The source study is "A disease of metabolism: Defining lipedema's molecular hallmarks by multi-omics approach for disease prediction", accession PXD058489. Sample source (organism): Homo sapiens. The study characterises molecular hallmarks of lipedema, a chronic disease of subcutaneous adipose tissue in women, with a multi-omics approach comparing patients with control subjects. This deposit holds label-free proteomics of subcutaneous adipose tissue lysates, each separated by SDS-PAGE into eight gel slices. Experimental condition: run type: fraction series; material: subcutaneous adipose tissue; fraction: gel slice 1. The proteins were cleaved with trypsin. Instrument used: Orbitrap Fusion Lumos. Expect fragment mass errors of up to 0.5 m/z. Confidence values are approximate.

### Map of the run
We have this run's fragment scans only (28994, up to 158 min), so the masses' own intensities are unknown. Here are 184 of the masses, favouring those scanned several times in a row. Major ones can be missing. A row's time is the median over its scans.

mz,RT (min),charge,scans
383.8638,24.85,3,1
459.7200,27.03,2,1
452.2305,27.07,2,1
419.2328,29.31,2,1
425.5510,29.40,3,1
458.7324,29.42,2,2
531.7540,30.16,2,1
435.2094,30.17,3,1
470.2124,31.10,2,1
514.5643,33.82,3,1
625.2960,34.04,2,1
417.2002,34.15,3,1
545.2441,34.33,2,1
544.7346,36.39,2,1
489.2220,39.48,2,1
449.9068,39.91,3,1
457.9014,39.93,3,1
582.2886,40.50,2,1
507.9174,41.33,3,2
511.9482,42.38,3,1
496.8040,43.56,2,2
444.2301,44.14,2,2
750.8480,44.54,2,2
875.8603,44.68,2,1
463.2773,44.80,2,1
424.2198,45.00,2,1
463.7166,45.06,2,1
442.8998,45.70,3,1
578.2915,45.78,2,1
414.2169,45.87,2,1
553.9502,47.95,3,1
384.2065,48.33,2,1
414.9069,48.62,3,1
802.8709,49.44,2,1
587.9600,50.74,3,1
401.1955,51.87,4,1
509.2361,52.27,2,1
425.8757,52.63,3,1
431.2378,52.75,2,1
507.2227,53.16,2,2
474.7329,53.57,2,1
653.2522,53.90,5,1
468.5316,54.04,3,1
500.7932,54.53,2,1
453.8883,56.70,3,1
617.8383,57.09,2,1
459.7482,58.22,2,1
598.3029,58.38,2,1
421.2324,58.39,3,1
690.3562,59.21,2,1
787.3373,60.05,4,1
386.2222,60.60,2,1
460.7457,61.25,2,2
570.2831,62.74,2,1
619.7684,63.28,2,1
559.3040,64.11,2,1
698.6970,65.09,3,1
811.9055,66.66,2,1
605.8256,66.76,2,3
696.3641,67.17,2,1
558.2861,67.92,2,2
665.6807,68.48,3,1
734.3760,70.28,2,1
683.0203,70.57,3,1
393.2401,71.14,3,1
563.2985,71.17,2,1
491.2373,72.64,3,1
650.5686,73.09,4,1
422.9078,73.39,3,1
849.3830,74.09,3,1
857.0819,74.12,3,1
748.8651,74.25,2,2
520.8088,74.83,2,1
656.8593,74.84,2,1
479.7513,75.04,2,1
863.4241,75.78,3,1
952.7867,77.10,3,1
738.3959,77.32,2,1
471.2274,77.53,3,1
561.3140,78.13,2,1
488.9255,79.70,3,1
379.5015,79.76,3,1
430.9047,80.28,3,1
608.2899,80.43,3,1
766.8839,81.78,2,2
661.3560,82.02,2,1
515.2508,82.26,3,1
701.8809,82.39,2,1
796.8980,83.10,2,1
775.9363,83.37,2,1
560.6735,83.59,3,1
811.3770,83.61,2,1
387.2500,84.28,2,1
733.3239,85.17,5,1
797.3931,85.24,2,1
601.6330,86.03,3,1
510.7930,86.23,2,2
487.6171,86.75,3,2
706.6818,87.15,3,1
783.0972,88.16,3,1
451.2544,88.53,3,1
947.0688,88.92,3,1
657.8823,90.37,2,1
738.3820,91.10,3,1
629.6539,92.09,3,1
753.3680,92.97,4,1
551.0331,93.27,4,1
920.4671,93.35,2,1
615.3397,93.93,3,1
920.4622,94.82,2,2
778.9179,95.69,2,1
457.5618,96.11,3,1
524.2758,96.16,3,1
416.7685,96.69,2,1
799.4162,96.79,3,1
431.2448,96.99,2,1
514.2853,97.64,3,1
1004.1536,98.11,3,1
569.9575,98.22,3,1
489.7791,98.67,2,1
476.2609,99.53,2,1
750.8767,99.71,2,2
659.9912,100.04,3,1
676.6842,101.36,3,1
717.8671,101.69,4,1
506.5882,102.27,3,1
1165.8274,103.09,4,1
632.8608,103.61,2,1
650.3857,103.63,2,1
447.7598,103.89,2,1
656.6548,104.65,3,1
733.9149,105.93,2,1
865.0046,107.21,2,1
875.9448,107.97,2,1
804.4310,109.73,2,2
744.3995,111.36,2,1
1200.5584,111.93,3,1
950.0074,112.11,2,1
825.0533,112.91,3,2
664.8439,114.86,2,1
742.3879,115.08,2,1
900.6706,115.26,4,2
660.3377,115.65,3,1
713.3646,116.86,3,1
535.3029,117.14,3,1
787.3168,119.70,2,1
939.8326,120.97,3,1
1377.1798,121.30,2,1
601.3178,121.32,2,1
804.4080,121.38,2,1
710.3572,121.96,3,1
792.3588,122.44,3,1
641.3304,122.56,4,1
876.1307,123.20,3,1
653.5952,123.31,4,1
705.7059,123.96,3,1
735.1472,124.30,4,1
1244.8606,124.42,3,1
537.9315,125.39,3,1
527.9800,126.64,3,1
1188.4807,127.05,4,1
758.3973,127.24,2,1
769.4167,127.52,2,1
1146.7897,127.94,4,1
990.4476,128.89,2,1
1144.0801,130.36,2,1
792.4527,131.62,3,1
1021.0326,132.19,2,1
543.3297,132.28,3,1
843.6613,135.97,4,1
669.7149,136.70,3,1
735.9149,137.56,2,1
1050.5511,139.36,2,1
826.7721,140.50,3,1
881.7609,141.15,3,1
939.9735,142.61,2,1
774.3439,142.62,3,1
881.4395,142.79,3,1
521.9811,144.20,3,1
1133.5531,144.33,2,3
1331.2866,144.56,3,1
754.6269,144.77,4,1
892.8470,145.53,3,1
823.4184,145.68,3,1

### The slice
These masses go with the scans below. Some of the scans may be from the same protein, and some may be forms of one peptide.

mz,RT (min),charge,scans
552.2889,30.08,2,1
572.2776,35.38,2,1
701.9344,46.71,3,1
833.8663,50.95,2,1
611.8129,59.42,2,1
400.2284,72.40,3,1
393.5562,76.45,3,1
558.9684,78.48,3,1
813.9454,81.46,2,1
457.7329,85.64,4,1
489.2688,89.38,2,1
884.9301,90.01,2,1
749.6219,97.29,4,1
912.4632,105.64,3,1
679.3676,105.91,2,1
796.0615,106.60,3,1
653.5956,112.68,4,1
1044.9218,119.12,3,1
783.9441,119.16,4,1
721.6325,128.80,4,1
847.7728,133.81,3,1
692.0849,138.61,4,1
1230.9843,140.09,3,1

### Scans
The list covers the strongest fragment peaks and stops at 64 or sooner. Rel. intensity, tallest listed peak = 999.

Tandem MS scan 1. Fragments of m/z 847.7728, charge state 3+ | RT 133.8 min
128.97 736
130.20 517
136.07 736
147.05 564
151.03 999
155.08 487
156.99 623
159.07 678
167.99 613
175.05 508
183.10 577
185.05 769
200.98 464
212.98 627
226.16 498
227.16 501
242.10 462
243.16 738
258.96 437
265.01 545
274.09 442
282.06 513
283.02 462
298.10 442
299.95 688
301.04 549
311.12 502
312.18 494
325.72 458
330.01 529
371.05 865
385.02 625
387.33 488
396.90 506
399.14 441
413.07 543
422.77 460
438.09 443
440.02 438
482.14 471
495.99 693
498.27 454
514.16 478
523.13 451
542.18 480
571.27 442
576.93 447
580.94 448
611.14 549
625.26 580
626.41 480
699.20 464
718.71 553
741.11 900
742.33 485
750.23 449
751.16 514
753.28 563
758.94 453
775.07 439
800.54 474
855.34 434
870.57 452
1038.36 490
Peaks accounted for:
- 147.05: y1 +K
- 750.23: y14++
- 200.98: b2 +LS
- 299.95: b3 +V
- 413.07: b4 +L
- 542.18: y5 or b5
Hits: {"LSVLEEEQLPPGFPSIDM[+15.9949]GPQLK isolated at M+1": "long shot, 35%"}
Protein: Receptor-type tyrosine-protein phosphatase F (PTPRF, P10586), if the peptide is right

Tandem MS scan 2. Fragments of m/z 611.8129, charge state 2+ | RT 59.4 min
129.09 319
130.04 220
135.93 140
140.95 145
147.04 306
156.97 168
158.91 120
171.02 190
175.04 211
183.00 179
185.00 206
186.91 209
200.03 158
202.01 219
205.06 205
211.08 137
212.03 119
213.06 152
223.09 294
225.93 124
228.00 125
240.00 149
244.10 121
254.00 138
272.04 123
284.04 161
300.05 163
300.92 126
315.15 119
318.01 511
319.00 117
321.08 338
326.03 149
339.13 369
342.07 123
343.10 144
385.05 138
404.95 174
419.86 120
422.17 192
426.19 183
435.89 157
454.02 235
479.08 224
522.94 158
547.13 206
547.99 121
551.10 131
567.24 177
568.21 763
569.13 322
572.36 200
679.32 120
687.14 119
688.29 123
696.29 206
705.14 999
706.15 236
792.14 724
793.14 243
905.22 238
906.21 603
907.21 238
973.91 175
Peaks accounted for:
- 175.04: y1 +R
- 272.04: y2 +P
- 343.10: y3 +A
- 568.21: y5 +PQ
- 696.29: y6 +Q
- 202.01: b2 +NS
- 679.32: y6-NH3
- 185.00: b2-NH3
- 300.05: b3-NH3
- 569.13: y5 isotope
Hits: {"NSDPLQPQAPR": "near certain, 99%"}
Protein: Rho GTPase-activating protein 31 (ARHGAP31, Q2M1Z3)

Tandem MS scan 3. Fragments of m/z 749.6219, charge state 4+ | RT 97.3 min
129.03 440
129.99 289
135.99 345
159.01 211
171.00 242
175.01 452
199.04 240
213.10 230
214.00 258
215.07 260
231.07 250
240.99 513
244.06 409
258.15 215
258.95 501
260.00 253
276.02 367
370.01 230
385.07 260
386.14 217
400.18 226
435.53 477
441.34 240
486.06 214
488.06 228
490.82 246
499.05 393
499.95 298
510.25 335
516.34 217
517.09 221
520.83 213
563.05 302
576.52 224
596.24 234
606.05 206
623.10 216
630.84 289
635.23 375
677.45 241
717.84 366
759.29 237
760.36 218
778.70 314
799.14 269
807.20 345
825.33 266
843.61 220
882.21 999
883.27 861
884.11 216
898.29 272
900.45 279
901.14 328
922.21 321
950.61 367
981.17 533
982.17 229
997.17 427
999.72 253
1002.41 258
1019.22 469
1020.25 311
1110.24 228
Peaks accounted for:
- 517.09: y4
- 759.29: y6 +LE
- 1002.41: y9 +TAA
- 606.05: y11++ +HA
- 778.70: y15++
- 843.61: y16++ +E
- 563.05: y16+++
- 901.14: y17++ +D
- 950.61: y18++ +V
- 214.00: b2 +VN
- 400.18: b7++
- 898.29: b8 +V
- 807.20: b15++
- 129.03: y1-H2O
- 1110.24: b22-H2O++
Hits: {"VNSLTHM[+15.9949]VVVVDESSGDHATAALEEQLK": "near certain, 99%"}
Protein: Dystrophin (DMD, P11532)

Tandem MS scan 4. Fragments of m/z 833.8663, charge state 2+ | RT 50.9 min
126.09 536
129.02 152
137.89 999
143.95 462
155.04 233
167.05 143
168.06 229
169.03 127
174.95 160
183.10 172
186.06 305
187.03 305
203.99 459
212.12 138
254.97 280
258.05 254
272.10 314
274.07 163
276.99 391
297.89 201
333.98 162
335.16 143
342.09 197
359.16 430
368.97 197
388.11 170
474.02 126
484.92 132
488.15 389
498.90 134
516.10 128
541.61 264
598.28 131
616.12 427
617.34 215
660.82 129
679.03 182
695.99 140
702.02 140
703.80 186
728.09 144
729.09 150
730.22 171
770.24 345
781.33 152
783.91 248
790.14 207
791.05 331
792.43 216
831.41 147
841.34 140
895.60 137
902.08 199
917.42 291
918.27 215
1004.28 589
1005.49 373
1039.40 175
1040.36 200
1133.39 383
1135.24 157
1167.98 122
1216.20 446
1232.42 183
Peaks accounted for:
- 174.95: y1 +R
- 272.10: y2 +P
- 359.16: y3 +S
- 488.15: y4 +E
- 616.12: y5 +Q
- 917.42: y8 +STL
- 1004.28: y9 +S
- 1133.39: y10 +E
- 258.05: b3 +EAG
- 342.09: y3-NH3
- 598.28: y5-H2O
- 368.97: b4-H2O
- 516.10: b5-H2O
- 918.27: y8 isotope
Hits: {"EAGEM[+15.9949]ESSTLQESPR": "near certain, 99%"}
Protein: Rho GTPase-activating protein 31 (ARHGAP31, Q2M1Z3)

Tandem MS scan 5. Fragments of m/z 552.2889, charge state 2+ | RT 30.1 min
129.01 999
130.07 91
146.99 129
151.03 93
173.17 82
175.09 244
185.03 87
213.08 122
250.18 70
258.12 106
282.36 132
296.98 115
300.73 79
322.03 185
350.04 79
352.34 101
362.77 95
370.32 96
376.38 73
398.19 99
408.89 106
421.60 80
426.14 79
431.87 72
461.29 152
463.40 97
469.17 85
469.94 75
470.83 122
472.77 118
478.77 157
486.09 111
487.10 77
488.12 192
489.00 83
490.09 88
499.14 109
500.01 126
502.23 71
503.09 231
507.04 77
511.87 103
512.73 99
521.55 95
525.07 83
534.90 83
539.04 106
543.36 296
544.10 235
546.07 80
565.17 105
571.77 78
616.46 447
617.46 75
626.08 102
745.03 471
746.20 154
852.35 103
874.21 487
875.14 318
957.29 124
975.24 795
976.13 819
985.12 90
Peaks accounted for:
- 175.09: y1 +R
- 431.87: y3 +QE
- 503.09: y4 +A
- 616.46: y5 +I
- 745.03: y6 +E
- 874.21: y7 +E
- 975.24: y8 +T
- 488.12: b4
- 486.09: y4-NH3
- 957.29: y8-H2O
- 213.08: b2-NH3
- 543.36: prec-H2O++
- 489.00: b4 isotope
- 617.46: y5 isotope
- 746.20: y6 isotope
- 875.14: y7 isotope
Hits: {"KTEEIAQER": "near certain, 99%"}
Protein: Kinesin-like protein KIF13B (KIF13B, Q9NQT8) (or a close relative)

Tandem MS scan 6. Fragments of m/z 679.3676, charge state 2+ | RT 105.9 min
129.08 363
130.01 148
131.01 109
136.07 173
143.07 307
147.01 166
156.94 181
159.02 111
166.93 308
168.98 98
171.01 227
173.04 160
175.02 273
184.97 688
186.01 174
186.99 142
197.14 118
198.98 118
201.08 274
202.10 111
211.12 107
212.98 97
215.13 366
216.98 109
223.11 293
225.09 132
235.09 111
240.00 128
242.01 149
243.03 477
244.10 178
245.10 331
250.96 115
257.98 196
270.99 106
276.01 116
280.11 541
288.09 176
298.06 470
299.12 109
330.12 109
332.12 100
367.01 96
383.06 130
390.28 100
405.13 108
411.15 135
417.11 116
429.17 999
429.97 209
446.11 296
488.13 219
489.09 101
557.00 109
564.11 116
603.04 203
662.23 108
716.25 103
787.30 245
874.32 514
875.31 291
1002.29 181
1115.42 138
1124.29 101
Peaks accounted for:
- 175.02: y1 +R
- 288.09: y2 +I
- 417.11: y3 +E
- 488.13: y4 +A
- 603.04: y5 +D
- 716.25: y6 +L
- 787.30: y7 +A
- 874.32: y8 +S
- 1002.29: y9 +Q
- 1115.42: y10 +L
- 243.03: b2 +LE
- 156.94: y1-H2O
- 225.09: b2-H2O
- 215.13: a2
- 875.31: y8 isotope
Hits: {"LELQSALDAEIR": "near certain, 99%"}
Protein: Serine/threonine-protein kinase MRCK alpha (CDC42BPA, Q5VT25)

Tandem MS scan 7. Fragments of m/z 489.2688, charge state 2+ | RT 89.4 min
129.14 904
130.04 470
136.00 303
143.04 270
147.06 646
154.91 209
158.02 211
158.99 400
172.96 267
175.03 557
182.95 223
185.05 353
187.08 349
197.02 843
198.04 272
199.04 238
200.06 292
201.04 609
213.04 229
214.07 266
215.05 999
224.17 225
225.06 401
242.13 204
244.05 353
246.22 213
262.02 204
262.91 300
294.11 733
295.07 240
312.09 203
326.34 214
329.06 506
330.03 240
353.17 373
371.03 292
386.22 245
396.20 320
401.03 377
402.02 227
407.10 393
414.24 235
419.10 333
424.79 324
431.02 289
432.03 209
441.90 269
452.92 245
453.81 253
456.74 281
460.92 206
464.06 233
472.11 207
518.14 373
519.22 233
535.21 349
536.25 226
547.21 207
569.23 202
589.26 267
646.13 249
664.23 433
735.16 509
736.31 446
Peaks accounted for:
- 147.06: y1 +K
- 294.11: y2 +F
- 407.10: y3 +L
- 535.21: y4 +Q
- 664.23: y5 +E
- 735.16: y6 +A
- 424.79: y7++ +L
- 225.06: b2-H2O
- 215.05: a2
Hits: {"ELAEQLFK": "near certain, 99%"}
Protein: Myotubularin-related protein 13 (SBF2, Q86WG5)

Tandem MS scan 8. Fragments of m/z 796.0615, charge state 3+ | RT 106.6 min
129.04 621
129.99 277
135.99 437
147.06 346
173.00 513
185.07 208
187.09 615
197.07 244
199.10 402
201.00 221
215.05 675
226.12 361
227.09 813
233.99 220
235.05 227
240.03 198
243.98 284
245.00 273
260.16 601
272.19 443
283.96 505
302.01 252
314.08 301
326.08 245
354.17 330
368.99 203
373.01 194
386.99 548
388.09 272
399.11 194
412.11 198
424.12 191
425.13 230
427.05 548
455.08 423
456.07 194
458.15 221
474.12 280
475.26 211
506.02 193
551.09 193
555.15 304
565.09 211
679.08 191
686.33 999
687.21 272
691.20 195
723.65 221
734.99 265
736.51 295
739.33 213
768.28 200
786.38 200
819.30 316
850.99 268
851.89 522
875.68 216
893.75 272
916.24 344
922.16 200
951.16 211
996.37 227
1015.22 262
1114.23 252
Peaks accounted for:
- 147.06: y1 +K
- 260.16: y2 +I
- 474.12: y4 +VD
- 951.16: y17++
- 173.00: b2 +GD
- 272.19: b3 +V
- 386.99: b4 +D
- 129.04: y1-H2O
- 555.15: b6-H2O
- 458.15: a5
- 686.33: y6 or b7
- 850.99: y15++ or b16++
Hits: {"GDVDVSLPEVEGEM[+15.9949]KVPDVDIK": "very likely, 90%"}
Protein: Neuroblast differentiation-associated protein AHNAK (AHNAK, Q09666)

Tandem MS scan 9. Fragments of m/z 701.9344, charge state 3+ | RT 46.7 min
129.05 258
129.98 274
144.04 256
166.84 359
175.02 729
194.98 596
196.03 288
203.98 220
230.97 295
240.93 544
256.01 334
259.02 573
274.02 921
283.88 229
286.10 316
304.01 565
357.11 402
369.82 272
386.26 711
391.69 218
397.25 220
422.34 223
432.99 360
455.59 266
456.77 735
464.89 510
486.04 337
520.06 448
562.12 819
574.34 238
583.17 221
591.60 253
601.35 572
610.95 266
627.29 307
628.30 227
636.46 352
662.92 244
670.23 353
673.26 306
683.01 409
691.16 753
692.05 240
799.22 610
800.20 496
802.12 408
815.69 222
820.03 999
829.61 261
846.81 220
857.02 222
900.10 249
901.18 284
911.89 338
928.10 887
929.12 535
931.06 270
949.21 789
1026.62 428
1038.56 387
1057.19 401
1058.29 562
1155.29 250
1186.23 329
Peaks accounted for:
- 175.02: y1 +R
- 304.01: y2 +E
- 432.99: y3 +E
- 562.12: y4 +E
- 691.16: y5 +E
- 949.21: y7 +EE
- 256.01: b2 +RV
- 357.11: b3 +T
- 486.04: b4 +E
- 1155.29: b9
- 901.18: b14++
- 583.17: b5-H2O
- 670.23: b6-H3PO4
- 799.22: b7-H3PO4
- 464.89: b8-H3PO4++
- 129.05: a1 or b2++
- 692.05: y5 isotope
Hits: {"RVTEDS[+79.9663]EEEEEEEEER": "very likely, 95%"}
Protein: Fibulin-2 (FBLN2, P98095)

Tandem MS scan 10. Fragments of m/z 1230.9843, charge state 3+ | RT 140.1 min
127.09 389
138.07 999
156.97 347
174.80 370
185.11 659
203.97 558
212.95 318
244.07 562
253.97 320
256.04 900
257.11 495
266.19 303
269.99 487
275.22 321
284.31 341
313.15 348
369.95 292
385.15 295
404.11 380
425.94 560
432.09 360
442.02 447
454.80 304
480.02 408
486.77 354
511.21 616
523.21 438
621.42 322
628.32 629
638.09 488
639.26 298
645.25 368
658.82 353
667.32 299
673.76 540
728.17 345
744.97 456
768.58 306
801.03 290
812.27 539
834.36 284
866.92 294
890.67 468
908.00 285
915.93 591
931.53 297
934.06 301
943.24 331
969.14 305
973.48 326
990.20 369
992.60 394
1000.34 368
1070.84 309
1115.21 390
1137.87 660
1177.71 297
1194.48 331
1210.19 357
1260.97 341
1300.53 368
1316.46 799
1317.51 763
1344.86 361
Peaks accounted for:
- 275.22: y2 +KK
- 404.11: y3 +E
- 645.25: y5 +QL
- 1316.46: y12
- 185.11: b2 +AL
- 256.04: b3 +A
- 834.36: b17++
- 156.97: a2
- 990.20: y8 or b20++
- 1070.84: y20++ or y31+++
- 1317.51: y12 isotope
Hits: {"ALALLGVLPDGDSSLEDQALPVTVPTGASEEQLEKK": "very likely, 90%"}
Protein: Zinc finger ZZ-type and EF-hand domain-containing protein 1 (ZZEF1, O43149)

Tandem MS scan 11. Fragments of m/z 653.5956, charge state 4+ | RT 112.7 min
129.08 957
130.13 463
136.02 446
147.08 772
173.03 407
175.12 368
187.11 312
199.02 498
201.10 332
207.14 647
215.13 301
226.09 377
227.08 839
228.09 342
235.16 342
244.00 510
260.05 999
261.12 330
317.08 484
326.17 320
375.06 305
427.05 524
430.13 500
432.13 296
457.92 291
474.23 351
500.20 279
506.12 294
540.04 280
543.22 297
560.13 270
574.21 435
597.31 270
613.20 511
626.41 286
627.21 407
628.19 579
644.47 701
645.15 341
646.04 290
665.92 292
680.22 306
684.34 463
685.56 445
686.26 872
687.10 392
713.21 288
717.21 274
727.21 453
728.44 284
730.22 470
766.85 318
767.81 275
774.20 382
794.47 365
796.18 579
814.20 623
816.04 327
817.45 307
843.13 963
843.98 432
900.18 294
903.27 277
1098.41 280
Against scan 8, the neutral mass is about 225.19 Da heavier. Shared peaks include scan 8's y1, y2 and y4.
Peaks accounted for:
- 147.08: y1 +K
- 260.05: y2 +I
- 375.06: y3 +D
- 474.23: y4 +V
- 686.26: y6 +PD
- 680.22: y12++
- 730.22: y13++ +V
- 794.47: y14++ +E
- 843.13: y15++ +P
- 628.19: b6
- 727.21: b7 +V
- 627.21: b12++
- 713.21: b20+++
- 687.10: y6 isotope
Hits: {"LKGDVDVSLPEVEGEMKVPDVDIK": "near certain, 99%"}
Protein: Neuroblast differentiation-associated protein AHNAK (AHNAK, Q09666)

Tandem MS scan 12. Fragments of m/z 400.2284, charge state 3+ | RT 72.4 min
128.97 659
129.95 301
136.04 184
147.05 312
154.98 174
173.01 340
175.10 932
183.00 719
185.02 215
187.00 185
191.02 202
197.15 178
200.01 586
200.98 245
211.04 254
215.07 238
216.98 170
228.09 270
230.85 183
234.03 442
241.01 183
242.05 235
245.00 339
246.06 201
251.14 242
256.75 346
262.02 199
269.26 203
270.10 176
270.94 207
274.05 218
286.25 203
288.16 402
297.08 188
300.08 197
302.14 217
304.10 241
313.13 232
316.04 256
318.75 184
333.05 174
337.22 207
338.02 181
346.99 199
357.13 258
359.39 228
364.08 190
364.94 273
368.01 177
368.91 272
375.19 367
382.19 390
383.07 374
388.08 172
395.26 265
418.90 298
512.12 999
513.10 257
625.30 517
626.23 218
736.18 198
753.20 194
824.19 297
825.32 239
Peaks accounted for:
- 175.10: y1 +R
- 274.05: y2 +V
- 512.12: y4 +HT
- 256.75: y4++
- 625.30: y5 +I
- 313.13: y5++
- 228.09: b2 +LN
- 211.04: b2-NH3
- 200.01: a2
- 357.13: b3-H2O or y3-H2O
- 375.19: y3 or b3
- 513.10: y4 isotope
- 626.23: y5 isotope
Hits: {"LNFAQIHTVR": "near certain, 99%"}
Protein: Dystrophin (DMD, P11532)

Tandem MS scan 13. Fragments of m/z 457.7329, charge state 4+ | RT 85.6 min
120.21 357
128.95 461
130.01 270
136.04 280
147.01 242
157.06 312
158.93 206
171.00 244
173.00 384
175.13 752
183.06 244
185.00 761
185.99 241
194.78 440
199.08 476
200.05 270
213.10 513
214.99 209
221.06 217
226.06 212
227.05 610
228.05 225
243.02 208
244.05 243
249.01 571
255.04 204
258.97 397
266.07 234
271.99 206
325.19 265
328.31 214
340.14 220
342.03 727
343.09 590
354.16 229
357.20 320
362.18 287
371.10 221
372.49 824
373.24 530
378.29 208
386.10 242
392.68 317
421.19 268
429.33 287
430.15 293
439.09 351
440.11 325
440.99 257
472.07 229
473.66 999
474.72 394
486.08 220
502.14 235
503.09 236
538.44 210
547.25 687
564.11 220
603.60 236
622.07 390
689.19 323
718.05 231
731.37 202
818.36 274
Peaks accounted for:
- 175.13: y1 +R
- 194.78: y3++ +GR
- 503.09: y4 +D
- 430.15: y7++ +DLQ
- 473.66: y8++ +S
- 547.25: y9++ +F
- 266.07: b2 +QH
- 157.06: y1-H2O
- 362.18: b3-NH3
- 120.21: immonium F
Hits: {"QHIENLFSDLQDGRR": "near certain, 99%"}
Protein: Dystrophin (DMD, P11532)

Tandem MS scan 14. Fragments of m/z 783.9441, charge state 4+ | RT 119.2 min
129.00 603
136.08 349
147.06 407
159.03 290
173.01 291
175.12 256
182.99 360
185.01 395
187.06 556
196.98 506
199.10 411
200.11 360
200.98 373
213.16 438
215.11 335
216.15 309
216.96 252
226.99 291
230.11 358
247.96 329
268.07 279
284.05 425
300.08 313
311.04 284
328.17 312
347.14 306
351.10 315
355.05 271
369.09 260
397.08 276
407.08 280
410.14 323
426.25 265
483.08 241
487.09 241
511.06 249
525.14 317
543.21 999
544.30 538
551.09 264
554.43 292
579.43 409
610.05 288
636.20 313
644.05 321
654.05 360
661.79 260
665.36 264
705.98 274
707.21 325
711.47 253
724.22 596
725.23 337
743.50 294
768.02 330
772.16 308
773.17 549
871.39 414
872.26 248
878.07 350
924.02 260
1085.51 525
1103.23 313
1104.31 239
Peaks accounted for:
- 147.06: y1 +K
- 247.96: y2 +T
- 347.14: y3 +V
- 543.21: y5 +PV
- 772.16: y7 +TQ
- 871.39: y8 +V
- 1085.51: y10 +TL
- 328.17: b3 +AKQ
- 213.16: b4++ +P
- 724.22: b7 +DLA
- 654.05: b13++
- 129.00: y1-H2O
- 311.04: b3-NH3
- 407.08: b4-H2O
- 300.08: a3
- 397.08: a4
- 725.23: b7 isotope
- 872.26: y8 isotope
Hits: {"AKQPDLAPGLTTIGASPTQTVTLVTQPVVTK": "near certain, 99%"}
Protein: Dystrophin (DMD, P11532)

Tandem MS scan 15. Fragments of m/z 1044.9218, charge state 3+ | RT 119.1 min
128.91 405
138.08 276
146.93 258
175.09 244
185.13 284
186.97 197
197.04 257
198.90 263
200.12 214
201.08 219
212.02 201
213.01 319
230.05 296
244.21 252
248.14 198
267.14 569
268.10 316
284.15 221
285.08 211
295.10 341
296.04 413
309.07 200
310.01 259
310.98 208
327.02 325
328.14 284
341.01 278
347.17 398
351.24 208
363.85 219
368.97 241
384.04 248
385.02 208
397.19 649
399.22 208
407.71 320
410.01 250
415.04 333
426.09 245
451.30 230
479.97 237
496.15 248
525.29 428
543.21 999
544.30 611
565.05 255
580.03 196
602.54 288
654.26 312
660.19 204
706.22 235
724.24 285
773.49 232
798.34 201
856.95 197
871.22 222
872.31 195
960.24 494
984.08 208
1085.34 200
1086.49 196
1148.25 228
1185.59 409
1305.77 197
Same neutral mass as scan 14, at another charge and at about the same time. Shared peaks include scan 14's b4++, b7, y1, y2, y3, y5, y8 and y10.
Peaks accounted for:
- 146.93: y1 +K
- 248.14: y2 +T
- 347.17: y3 +V
- 543.21: y5 +PV
- 871.22: y8 +VTQ
- 1085.34: y10 +TL
- 213.01: b4++
- 327.02: b6++ +DL
- 724.24: b7 +A
- 496.15: b10++ +PGL
- 128.91: y1-H2O
- 230.05: y2-H2O
- 310.01: b3-H2O
- 706.22: b7-H2O
- 654.26: b13++ or y6-NH3
Hits: {"AKQPDLAPGLTTIGASPTQTVTLVTQPVVTK": "very likely, 90%"}
Protein: Dystrophin (DMD, P11532)

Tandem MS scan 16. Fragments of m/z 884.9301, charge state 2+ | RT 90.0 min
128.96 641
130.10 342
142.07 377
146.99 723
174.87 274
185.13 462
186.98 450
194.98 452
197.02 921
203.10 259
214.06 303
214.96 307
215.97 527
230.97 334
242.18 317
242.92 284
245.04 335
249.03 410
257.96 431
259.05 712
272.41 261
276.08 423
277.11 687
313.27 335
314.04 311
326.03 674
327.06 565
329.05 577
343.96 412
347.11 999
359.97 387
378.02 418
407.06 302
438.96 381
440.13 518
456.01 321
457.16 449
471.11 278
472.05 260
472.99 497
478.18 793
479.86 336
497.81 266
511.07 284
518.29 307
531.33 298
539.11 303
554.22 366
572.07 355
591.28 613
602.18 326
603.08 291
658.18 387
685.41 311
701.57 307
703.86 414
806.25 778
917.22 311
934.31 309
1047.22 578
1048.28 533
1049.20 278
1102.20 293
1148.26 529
Peaks accounted for: no ion series assigned
Hits: unknown

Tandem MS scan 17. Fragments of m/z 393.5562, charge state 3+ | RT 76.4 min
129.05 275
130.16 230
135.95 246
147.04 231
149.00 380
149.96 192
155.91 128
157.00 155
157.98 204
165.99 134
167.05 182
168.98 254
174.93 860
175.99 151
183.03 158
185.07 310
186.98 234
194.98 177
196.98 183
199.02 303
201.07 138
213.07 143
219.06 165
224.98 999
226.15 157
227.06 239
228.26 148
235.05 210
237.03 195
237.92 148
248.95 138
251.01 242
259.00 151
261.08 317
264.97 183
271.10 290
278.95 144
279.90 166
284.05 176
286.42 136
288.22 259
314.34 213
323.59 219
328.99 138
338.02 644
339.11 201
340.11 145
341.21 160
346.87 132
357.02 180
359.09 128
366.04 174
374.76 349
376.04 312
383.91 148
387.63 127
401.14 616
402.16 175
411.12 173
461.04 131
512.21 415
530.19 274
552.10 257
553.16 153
Peaks accounted for:
- 174.93: y1 +R
- 401.14: y3 +IL
- 530.19: y4 +E
- 224.98: b2 +SH
- 338.02: b3 +L
- 552.10: b5 +VD
- 157.00: y1-H2O
- 157.98: y1-NH3
- 196.98: a2
- 402.16: y3 isotope
Hits: {"SHLVDPEILR": "near certain, 99%"}
Protein: Inactive tyrosine-protein kinase PEAK1 (PEAK1, Q9H792)

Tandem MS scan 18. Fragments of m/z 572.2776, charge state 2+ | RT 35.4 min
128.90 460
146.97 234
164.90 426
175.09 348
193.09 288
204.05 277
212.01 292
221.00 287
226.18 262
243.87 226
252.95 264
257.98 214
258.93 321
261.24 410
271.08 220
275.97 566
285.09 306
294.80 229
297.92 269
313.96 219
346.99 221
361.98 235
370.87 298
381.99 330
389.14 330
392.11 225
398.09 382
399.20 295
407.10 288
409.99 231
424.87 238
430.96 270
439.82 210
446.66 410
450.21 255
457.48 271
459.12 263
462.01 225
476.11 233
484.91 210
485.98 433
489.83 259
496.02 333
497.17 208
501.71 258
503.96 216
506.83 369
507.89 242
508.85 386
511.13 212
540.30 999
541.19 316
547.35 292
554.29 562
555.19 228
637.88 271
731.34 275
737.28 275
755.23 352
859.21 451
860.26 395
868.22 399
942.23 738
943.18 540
Peaks accounted for:
- 146.97: y1 +K
- 275.97: y2 +E
- 868.22: b8
- 257.98: y2-H2O
- 389.14: y3 or b3
- 737.28: b7-H2O or y7-H2O
- 755.23: y7 or b7
Hits: {"KMEGHDGIEK": "likely, 80%", "M[+15.9949]QILEDHNK": "long shot, 10%"}
Protein: E3 ubiquitin-protein ligase DTX3L (DTX3L, Q8TDB6), if the peptide is right

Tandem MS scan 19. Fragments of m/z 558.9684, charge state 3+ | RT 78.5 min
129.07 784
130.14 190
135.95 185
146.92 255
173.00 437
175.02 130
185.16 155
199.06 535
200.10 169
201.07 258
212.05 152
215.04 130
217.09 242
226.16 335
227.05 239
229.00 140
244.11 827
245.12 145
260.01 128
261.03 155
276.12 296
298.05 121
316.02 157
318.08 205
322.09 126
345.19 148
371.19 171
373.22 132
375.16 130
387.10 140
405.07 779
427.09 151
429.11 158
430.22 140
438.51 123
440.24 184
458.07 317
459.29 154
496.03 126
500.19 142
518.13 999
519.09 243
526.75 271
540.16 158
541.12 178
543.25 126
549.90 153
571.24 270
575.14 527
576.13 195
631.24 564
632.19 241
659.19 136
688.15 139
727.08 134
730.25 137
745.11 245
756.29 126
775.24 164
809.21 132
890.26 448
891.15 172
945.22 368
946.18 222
Peaks accounted for:
- 146.92: y1 +K
- 261.03: y2 +N
- 318.08: y3 +G
- 405.07: y4 +S
- 518.13: y5 +I
- 631.24: y6 +I
- 730.25: y7 +V
- 201.07: b2 +SL
- 458.07: b4 +KE
- 571.24: b5 +I
- 945.22: b9
- 129.07: y1-H2O
- 173.00: a2
- 543.25: a5
- 387.10: y4-H2O or b7++
- 500.19: y5-H2O or y10-H2O++
- 519.09: y5 isotope
- 632.19: y6 isotope
- 946.18: b9 isotope
Hits: {"SLKEISDGDVIISGNK": "very likely, 90%"}

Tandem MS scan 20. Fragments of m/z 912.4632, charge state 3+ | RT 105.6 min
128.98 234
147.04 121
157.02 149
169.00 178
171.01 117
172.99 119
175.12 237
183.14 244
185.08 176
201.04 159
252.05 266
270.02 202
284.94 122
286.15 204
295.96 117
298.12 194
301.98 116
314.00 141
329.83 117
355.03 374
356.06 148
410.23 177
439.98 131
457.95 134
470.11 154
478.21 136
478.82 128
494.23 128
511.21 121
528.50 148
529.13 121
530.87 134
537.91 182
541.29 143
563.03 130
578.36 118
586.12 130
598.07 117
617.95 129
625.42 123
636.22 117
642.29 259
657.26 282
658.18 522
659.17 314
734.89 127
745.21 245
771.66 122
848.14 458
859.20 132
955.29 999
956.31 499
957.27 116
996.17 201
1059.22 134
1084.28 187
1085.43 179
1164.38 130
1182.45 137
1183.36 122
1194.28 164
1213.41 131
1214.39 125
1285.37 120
Peaks accounted for:
- 175.12: y1 +R
- 658.18: y6
- 745.21: y7 +S
- 955.29: y9 +PL
- 478.21: y9++
- 1084.28: y10 +E
- 1213.41: y11 +E
- 298.12: b3 +LPS
- 529.13: b6 +SSG
- 642.29: b7 +L
- 1182.45: b13
- 157.02: y1-H2O
- 355.03: y3-H2O
- 1164.38: b13-H2O
- 183.14: a2
- 270.02: a3
- 996.17: b21++ or b11
- 956.31: y9 isotope
- 1183.36: b13 isotope
- 1214.39: y11 isotope
Hits: {"LPSSSGLPAADVSPATAEEPLSPSTPTR": "very likely, 90%"}
Protein: Zinc finger ZZ-type and EF-hand domain-containing protein 1 (ZZEF1, O43149)

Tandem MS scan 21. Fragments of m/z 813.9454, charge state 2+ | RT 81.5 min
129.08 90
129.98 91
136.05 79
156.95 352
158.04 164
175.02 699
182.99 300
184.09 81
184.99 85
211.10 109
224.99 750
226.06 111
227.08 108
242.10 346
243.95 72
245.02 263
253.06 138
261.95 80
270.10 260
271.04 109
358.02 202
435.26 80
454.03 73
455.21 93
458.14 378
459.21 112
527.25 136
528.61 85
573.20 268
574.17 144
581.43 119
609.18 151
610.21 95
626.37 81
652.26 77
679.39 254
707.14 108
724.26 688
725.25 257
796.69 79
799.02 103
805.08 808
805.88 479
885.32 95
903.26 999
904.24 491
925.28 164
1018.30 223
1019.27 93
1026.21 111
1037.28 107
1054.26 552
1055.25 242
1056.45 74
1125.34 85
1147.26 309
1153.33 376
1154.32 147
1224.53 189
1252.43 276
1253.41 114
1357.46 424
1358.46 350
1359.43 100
Peaks accounted for:
- 175.02: y1 +R
- 261.95: y2 +S
- 573.20: y5 +VVL
- 903.26: y9
- 1018.30: y10 +D
- 1147.26: y11 +E
- 1357.46: y13 +PI
- 679.39: y13++
- 270.10: b2 +RI
- 609.18: b5 +PIE
- 724.26: b6 +D
- 925.28: b9 +GSG
- 1054.26: b10 +E
- 1153.33: b11 +V
- 1252.43: b12 +V
- 156.95: y1-H2O
- 243.95: y2-H2O
- 245.02: y2-NH3
- 358.02: y3-NH3
- 885.32: y9-H2O
- 253.06: b2-NH3
- 707.14: b6-NH3
- 454.03: b9-H2O++
- 1037.28: b10-NH3
- 129.08: a1
- 242.10: a2
- 805.08: prec-H2O++
- 725.25: b6 isotope
- 904.24: y9 isotope
- 1019.27: y10 isotope
- 1055.25: b10 isotope
- 1154.32: b11 isotope
- 1253.41: b12 isotope
- 1358.46: y13 isotope
Hits: {"RIPIEDGSGEVVLSR": "near certain, 99%"}
Protein: Complement C3 (C3, P01024)

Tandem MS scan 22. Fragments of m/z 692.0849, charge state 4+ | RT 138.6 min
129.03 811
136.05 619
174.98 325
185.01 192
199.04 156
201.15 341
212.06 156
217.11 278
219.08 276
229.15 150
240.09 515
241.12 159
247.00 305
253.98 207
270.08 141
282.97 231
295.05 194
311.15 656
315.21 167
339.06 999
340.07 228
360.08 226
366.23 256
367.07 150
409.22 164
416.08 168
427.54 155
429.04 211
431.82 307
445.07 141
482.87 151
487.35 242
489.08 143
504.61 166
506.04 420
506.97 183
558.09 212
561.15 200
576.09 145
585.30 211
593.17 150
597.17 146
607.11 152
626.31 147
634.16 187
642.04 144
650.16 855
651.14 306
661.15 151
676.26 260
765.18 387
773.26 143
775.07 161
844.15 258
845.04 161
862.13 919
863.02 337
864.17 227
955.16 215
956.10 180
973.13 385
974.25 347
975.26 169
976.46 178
Peaks accounted for:
- 174.98: y1 +R
- 409.22: y3 +AY
- 506.04: y4 +P
- 650.16: y6 +GS
- 765.18: y7 +D
- 862.13: y8 +P
- 431.82: y8++
- 976.46: y9 +N
- 311.15: b2 +YF
- 282.97: a2
- 489.08: y4-NH3 or y9++
- 576.09: b5-NH3 or y5-NH3
- 593.17: y5 or b5
- 136.05: immonium Y
- 506.97: y4 isotope
- 651.14: y6 isotope
- 863.02: y8 isotope
Hits: {"YFKPGM[+15.9949]PFDLMVFVTNPDGSPAYR": "toss-up, 55%", "YFKPGMPFDLM[+15.9949]VFVTNPDGSPAYR": "long shot, 35%"}
Protein: Complement C3 (C3, P01024)

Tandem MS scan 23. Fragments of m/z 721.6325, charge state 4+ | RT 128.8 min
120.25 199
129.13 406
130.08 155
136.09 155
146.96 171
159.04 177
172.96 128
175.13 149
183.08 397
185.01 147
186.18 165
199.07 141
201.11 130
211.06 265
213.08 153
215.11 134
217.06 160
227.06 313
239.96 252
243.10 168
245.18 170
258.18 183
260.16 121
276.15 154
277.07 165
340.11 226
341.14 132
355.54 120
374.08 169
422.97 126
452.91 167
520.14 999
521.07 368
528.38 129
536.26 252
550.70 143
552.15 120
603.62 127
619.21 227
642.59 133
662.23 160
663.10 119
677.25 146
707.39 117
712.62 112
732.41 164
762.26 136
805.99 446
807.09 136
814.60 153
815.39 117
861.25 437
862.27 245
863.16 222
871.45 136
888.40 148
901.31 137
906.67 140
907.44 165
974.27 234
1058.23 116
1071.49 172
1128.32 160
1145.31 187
Peaks accounted for:
- 146.96: y1 +K
- 276.15: y2 +E
- 422.97: y3 +F
- 520.14: y4 +P
- 619.21: y5 +V
- 732.41: y6 +I
- 861.25: y7 +E
- 974.27: y8 +L
- 1071.49: y9 +P
- 536.26: y9++
- 707.39: y13++
- 355.54: b6++
- 1145.31: b10
- 871.45: b16++
- 239.96: b2-H2O
- 1128.32: b10-NH3
- 805.99: b15-H2O++
- 129.13: y1-H2O or b2++
- 521.07: y4 isotope
- 862.27: y7 isotope
Hits: {"EKPEPEQGLHPDLASLAPLEIVPFEK": "near certain, 99%"}
Protein: Rho GTPase-activating protein 31 (ARHGAP31, Q2M1Z3)

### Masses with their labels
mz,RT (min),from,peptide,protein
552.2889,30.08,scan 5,KTEEIAQER,KIF13B (or a close relative)
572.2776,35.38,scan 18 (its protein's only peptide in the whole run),KMEGHDGIEK (uncertain),"DTX3L, if the peptide is right (rests on one peptide)"
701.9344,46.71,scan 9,RVTEDS[+79.9663]EEEEEEEEER,FBLN2
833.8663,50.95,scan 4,EAGEM[+15.9949]ESSTLQESPR,ARHGAP31
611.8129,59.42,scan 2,NSDPLQPQAPR,ARHGAP31
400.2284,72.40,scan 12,LNFAQIHTVR,DMD
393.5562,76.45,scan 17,SHLVDPEILR,PEAK1
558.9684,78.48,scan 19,SLKEISDGDVIISGNK,-
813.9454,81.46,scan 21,RIPIEDGSGEVVLSR,C3
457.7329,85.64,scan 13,QHIENLFSDLQDGRR,DMD
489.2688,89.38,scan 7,ELAEQLFK,SBF2
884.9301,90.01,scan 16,unassigned,-
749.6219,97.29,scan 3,VNSLTHM[+15.9949]VVVVDESSGDHATAALEEQLK,DMD
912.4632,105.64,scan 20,LPSSSGLPAADVSPATAEEPLSPSTPTR,ZZEF1
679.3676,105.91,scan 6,LELQSALDAEIR,CDC42BPA
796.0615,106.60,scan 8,GDVDVSLPEVEGEM[+15.9949]KVPDVDIK,AHNAK
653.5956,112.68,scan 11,LKGDVDVSLPEVEGEMKVPDVDIK,AHNAK
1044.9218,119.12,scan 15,AKQPDLAPGLTTIGASPTQTVTLVTQPVVTK,DMD
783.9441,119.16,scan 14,AKQPDLAPGLTTIGASPTQTVTLVTQPVVTK,DMD
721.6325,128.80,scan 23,EKPEPEQGLHPDLASLAPLEIVPFEK,ARHGAP31
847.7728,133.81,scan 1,LSVLEEEQLPPGFPSIDM[+15.9949]GPQLK isolated at M+1 (only a guess),"PTPRF, if the peptide is right"
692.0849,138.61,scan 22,YFKPGM[+15.9949]PFDLMVFVTNPDGSPAYR (site uncertain),C3
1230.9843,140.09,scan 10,ALALLGVLPDGDSSLEDQALPVTVPTGASEEQLEKK,ZZEF1

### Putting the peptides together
- Scans 2, 4 and 23: 3 peptides of Rho GTPase-activating protein 31 (ARHGAP31, Q2M1Z3). These scans cover residues 617-631, 737-762 and 983-993 of its 1444 residues.
- Scans 3, 12, 13, 14 and 15: 4 peptides of Dystrophin (DMD, P11532). These scans cover residues 35-49, 507-534, 1969-1978 and 2422-2452 of its 3685 residues.
- Scans 8 and 11: 2 peptides of Neuroblast differentiation-associated protein AHNAK (AHNAK, Q09666). These scans cover residues 1337-1360 of its 5890 residues.
- Scans 10 and 20: 2 peptides of Zinc finger ZZ-type and EF-hand domain-containing protein 1 (ZZEF1, O43149). These scans cover residues 1497-1524 and 1958-1993 of its 2961 residues.
- Scans 21 and 22: 2 peptides of Complement C3 (C3, P01024). These scans cover residues 290-304 and 363-386 of its 1663 residues.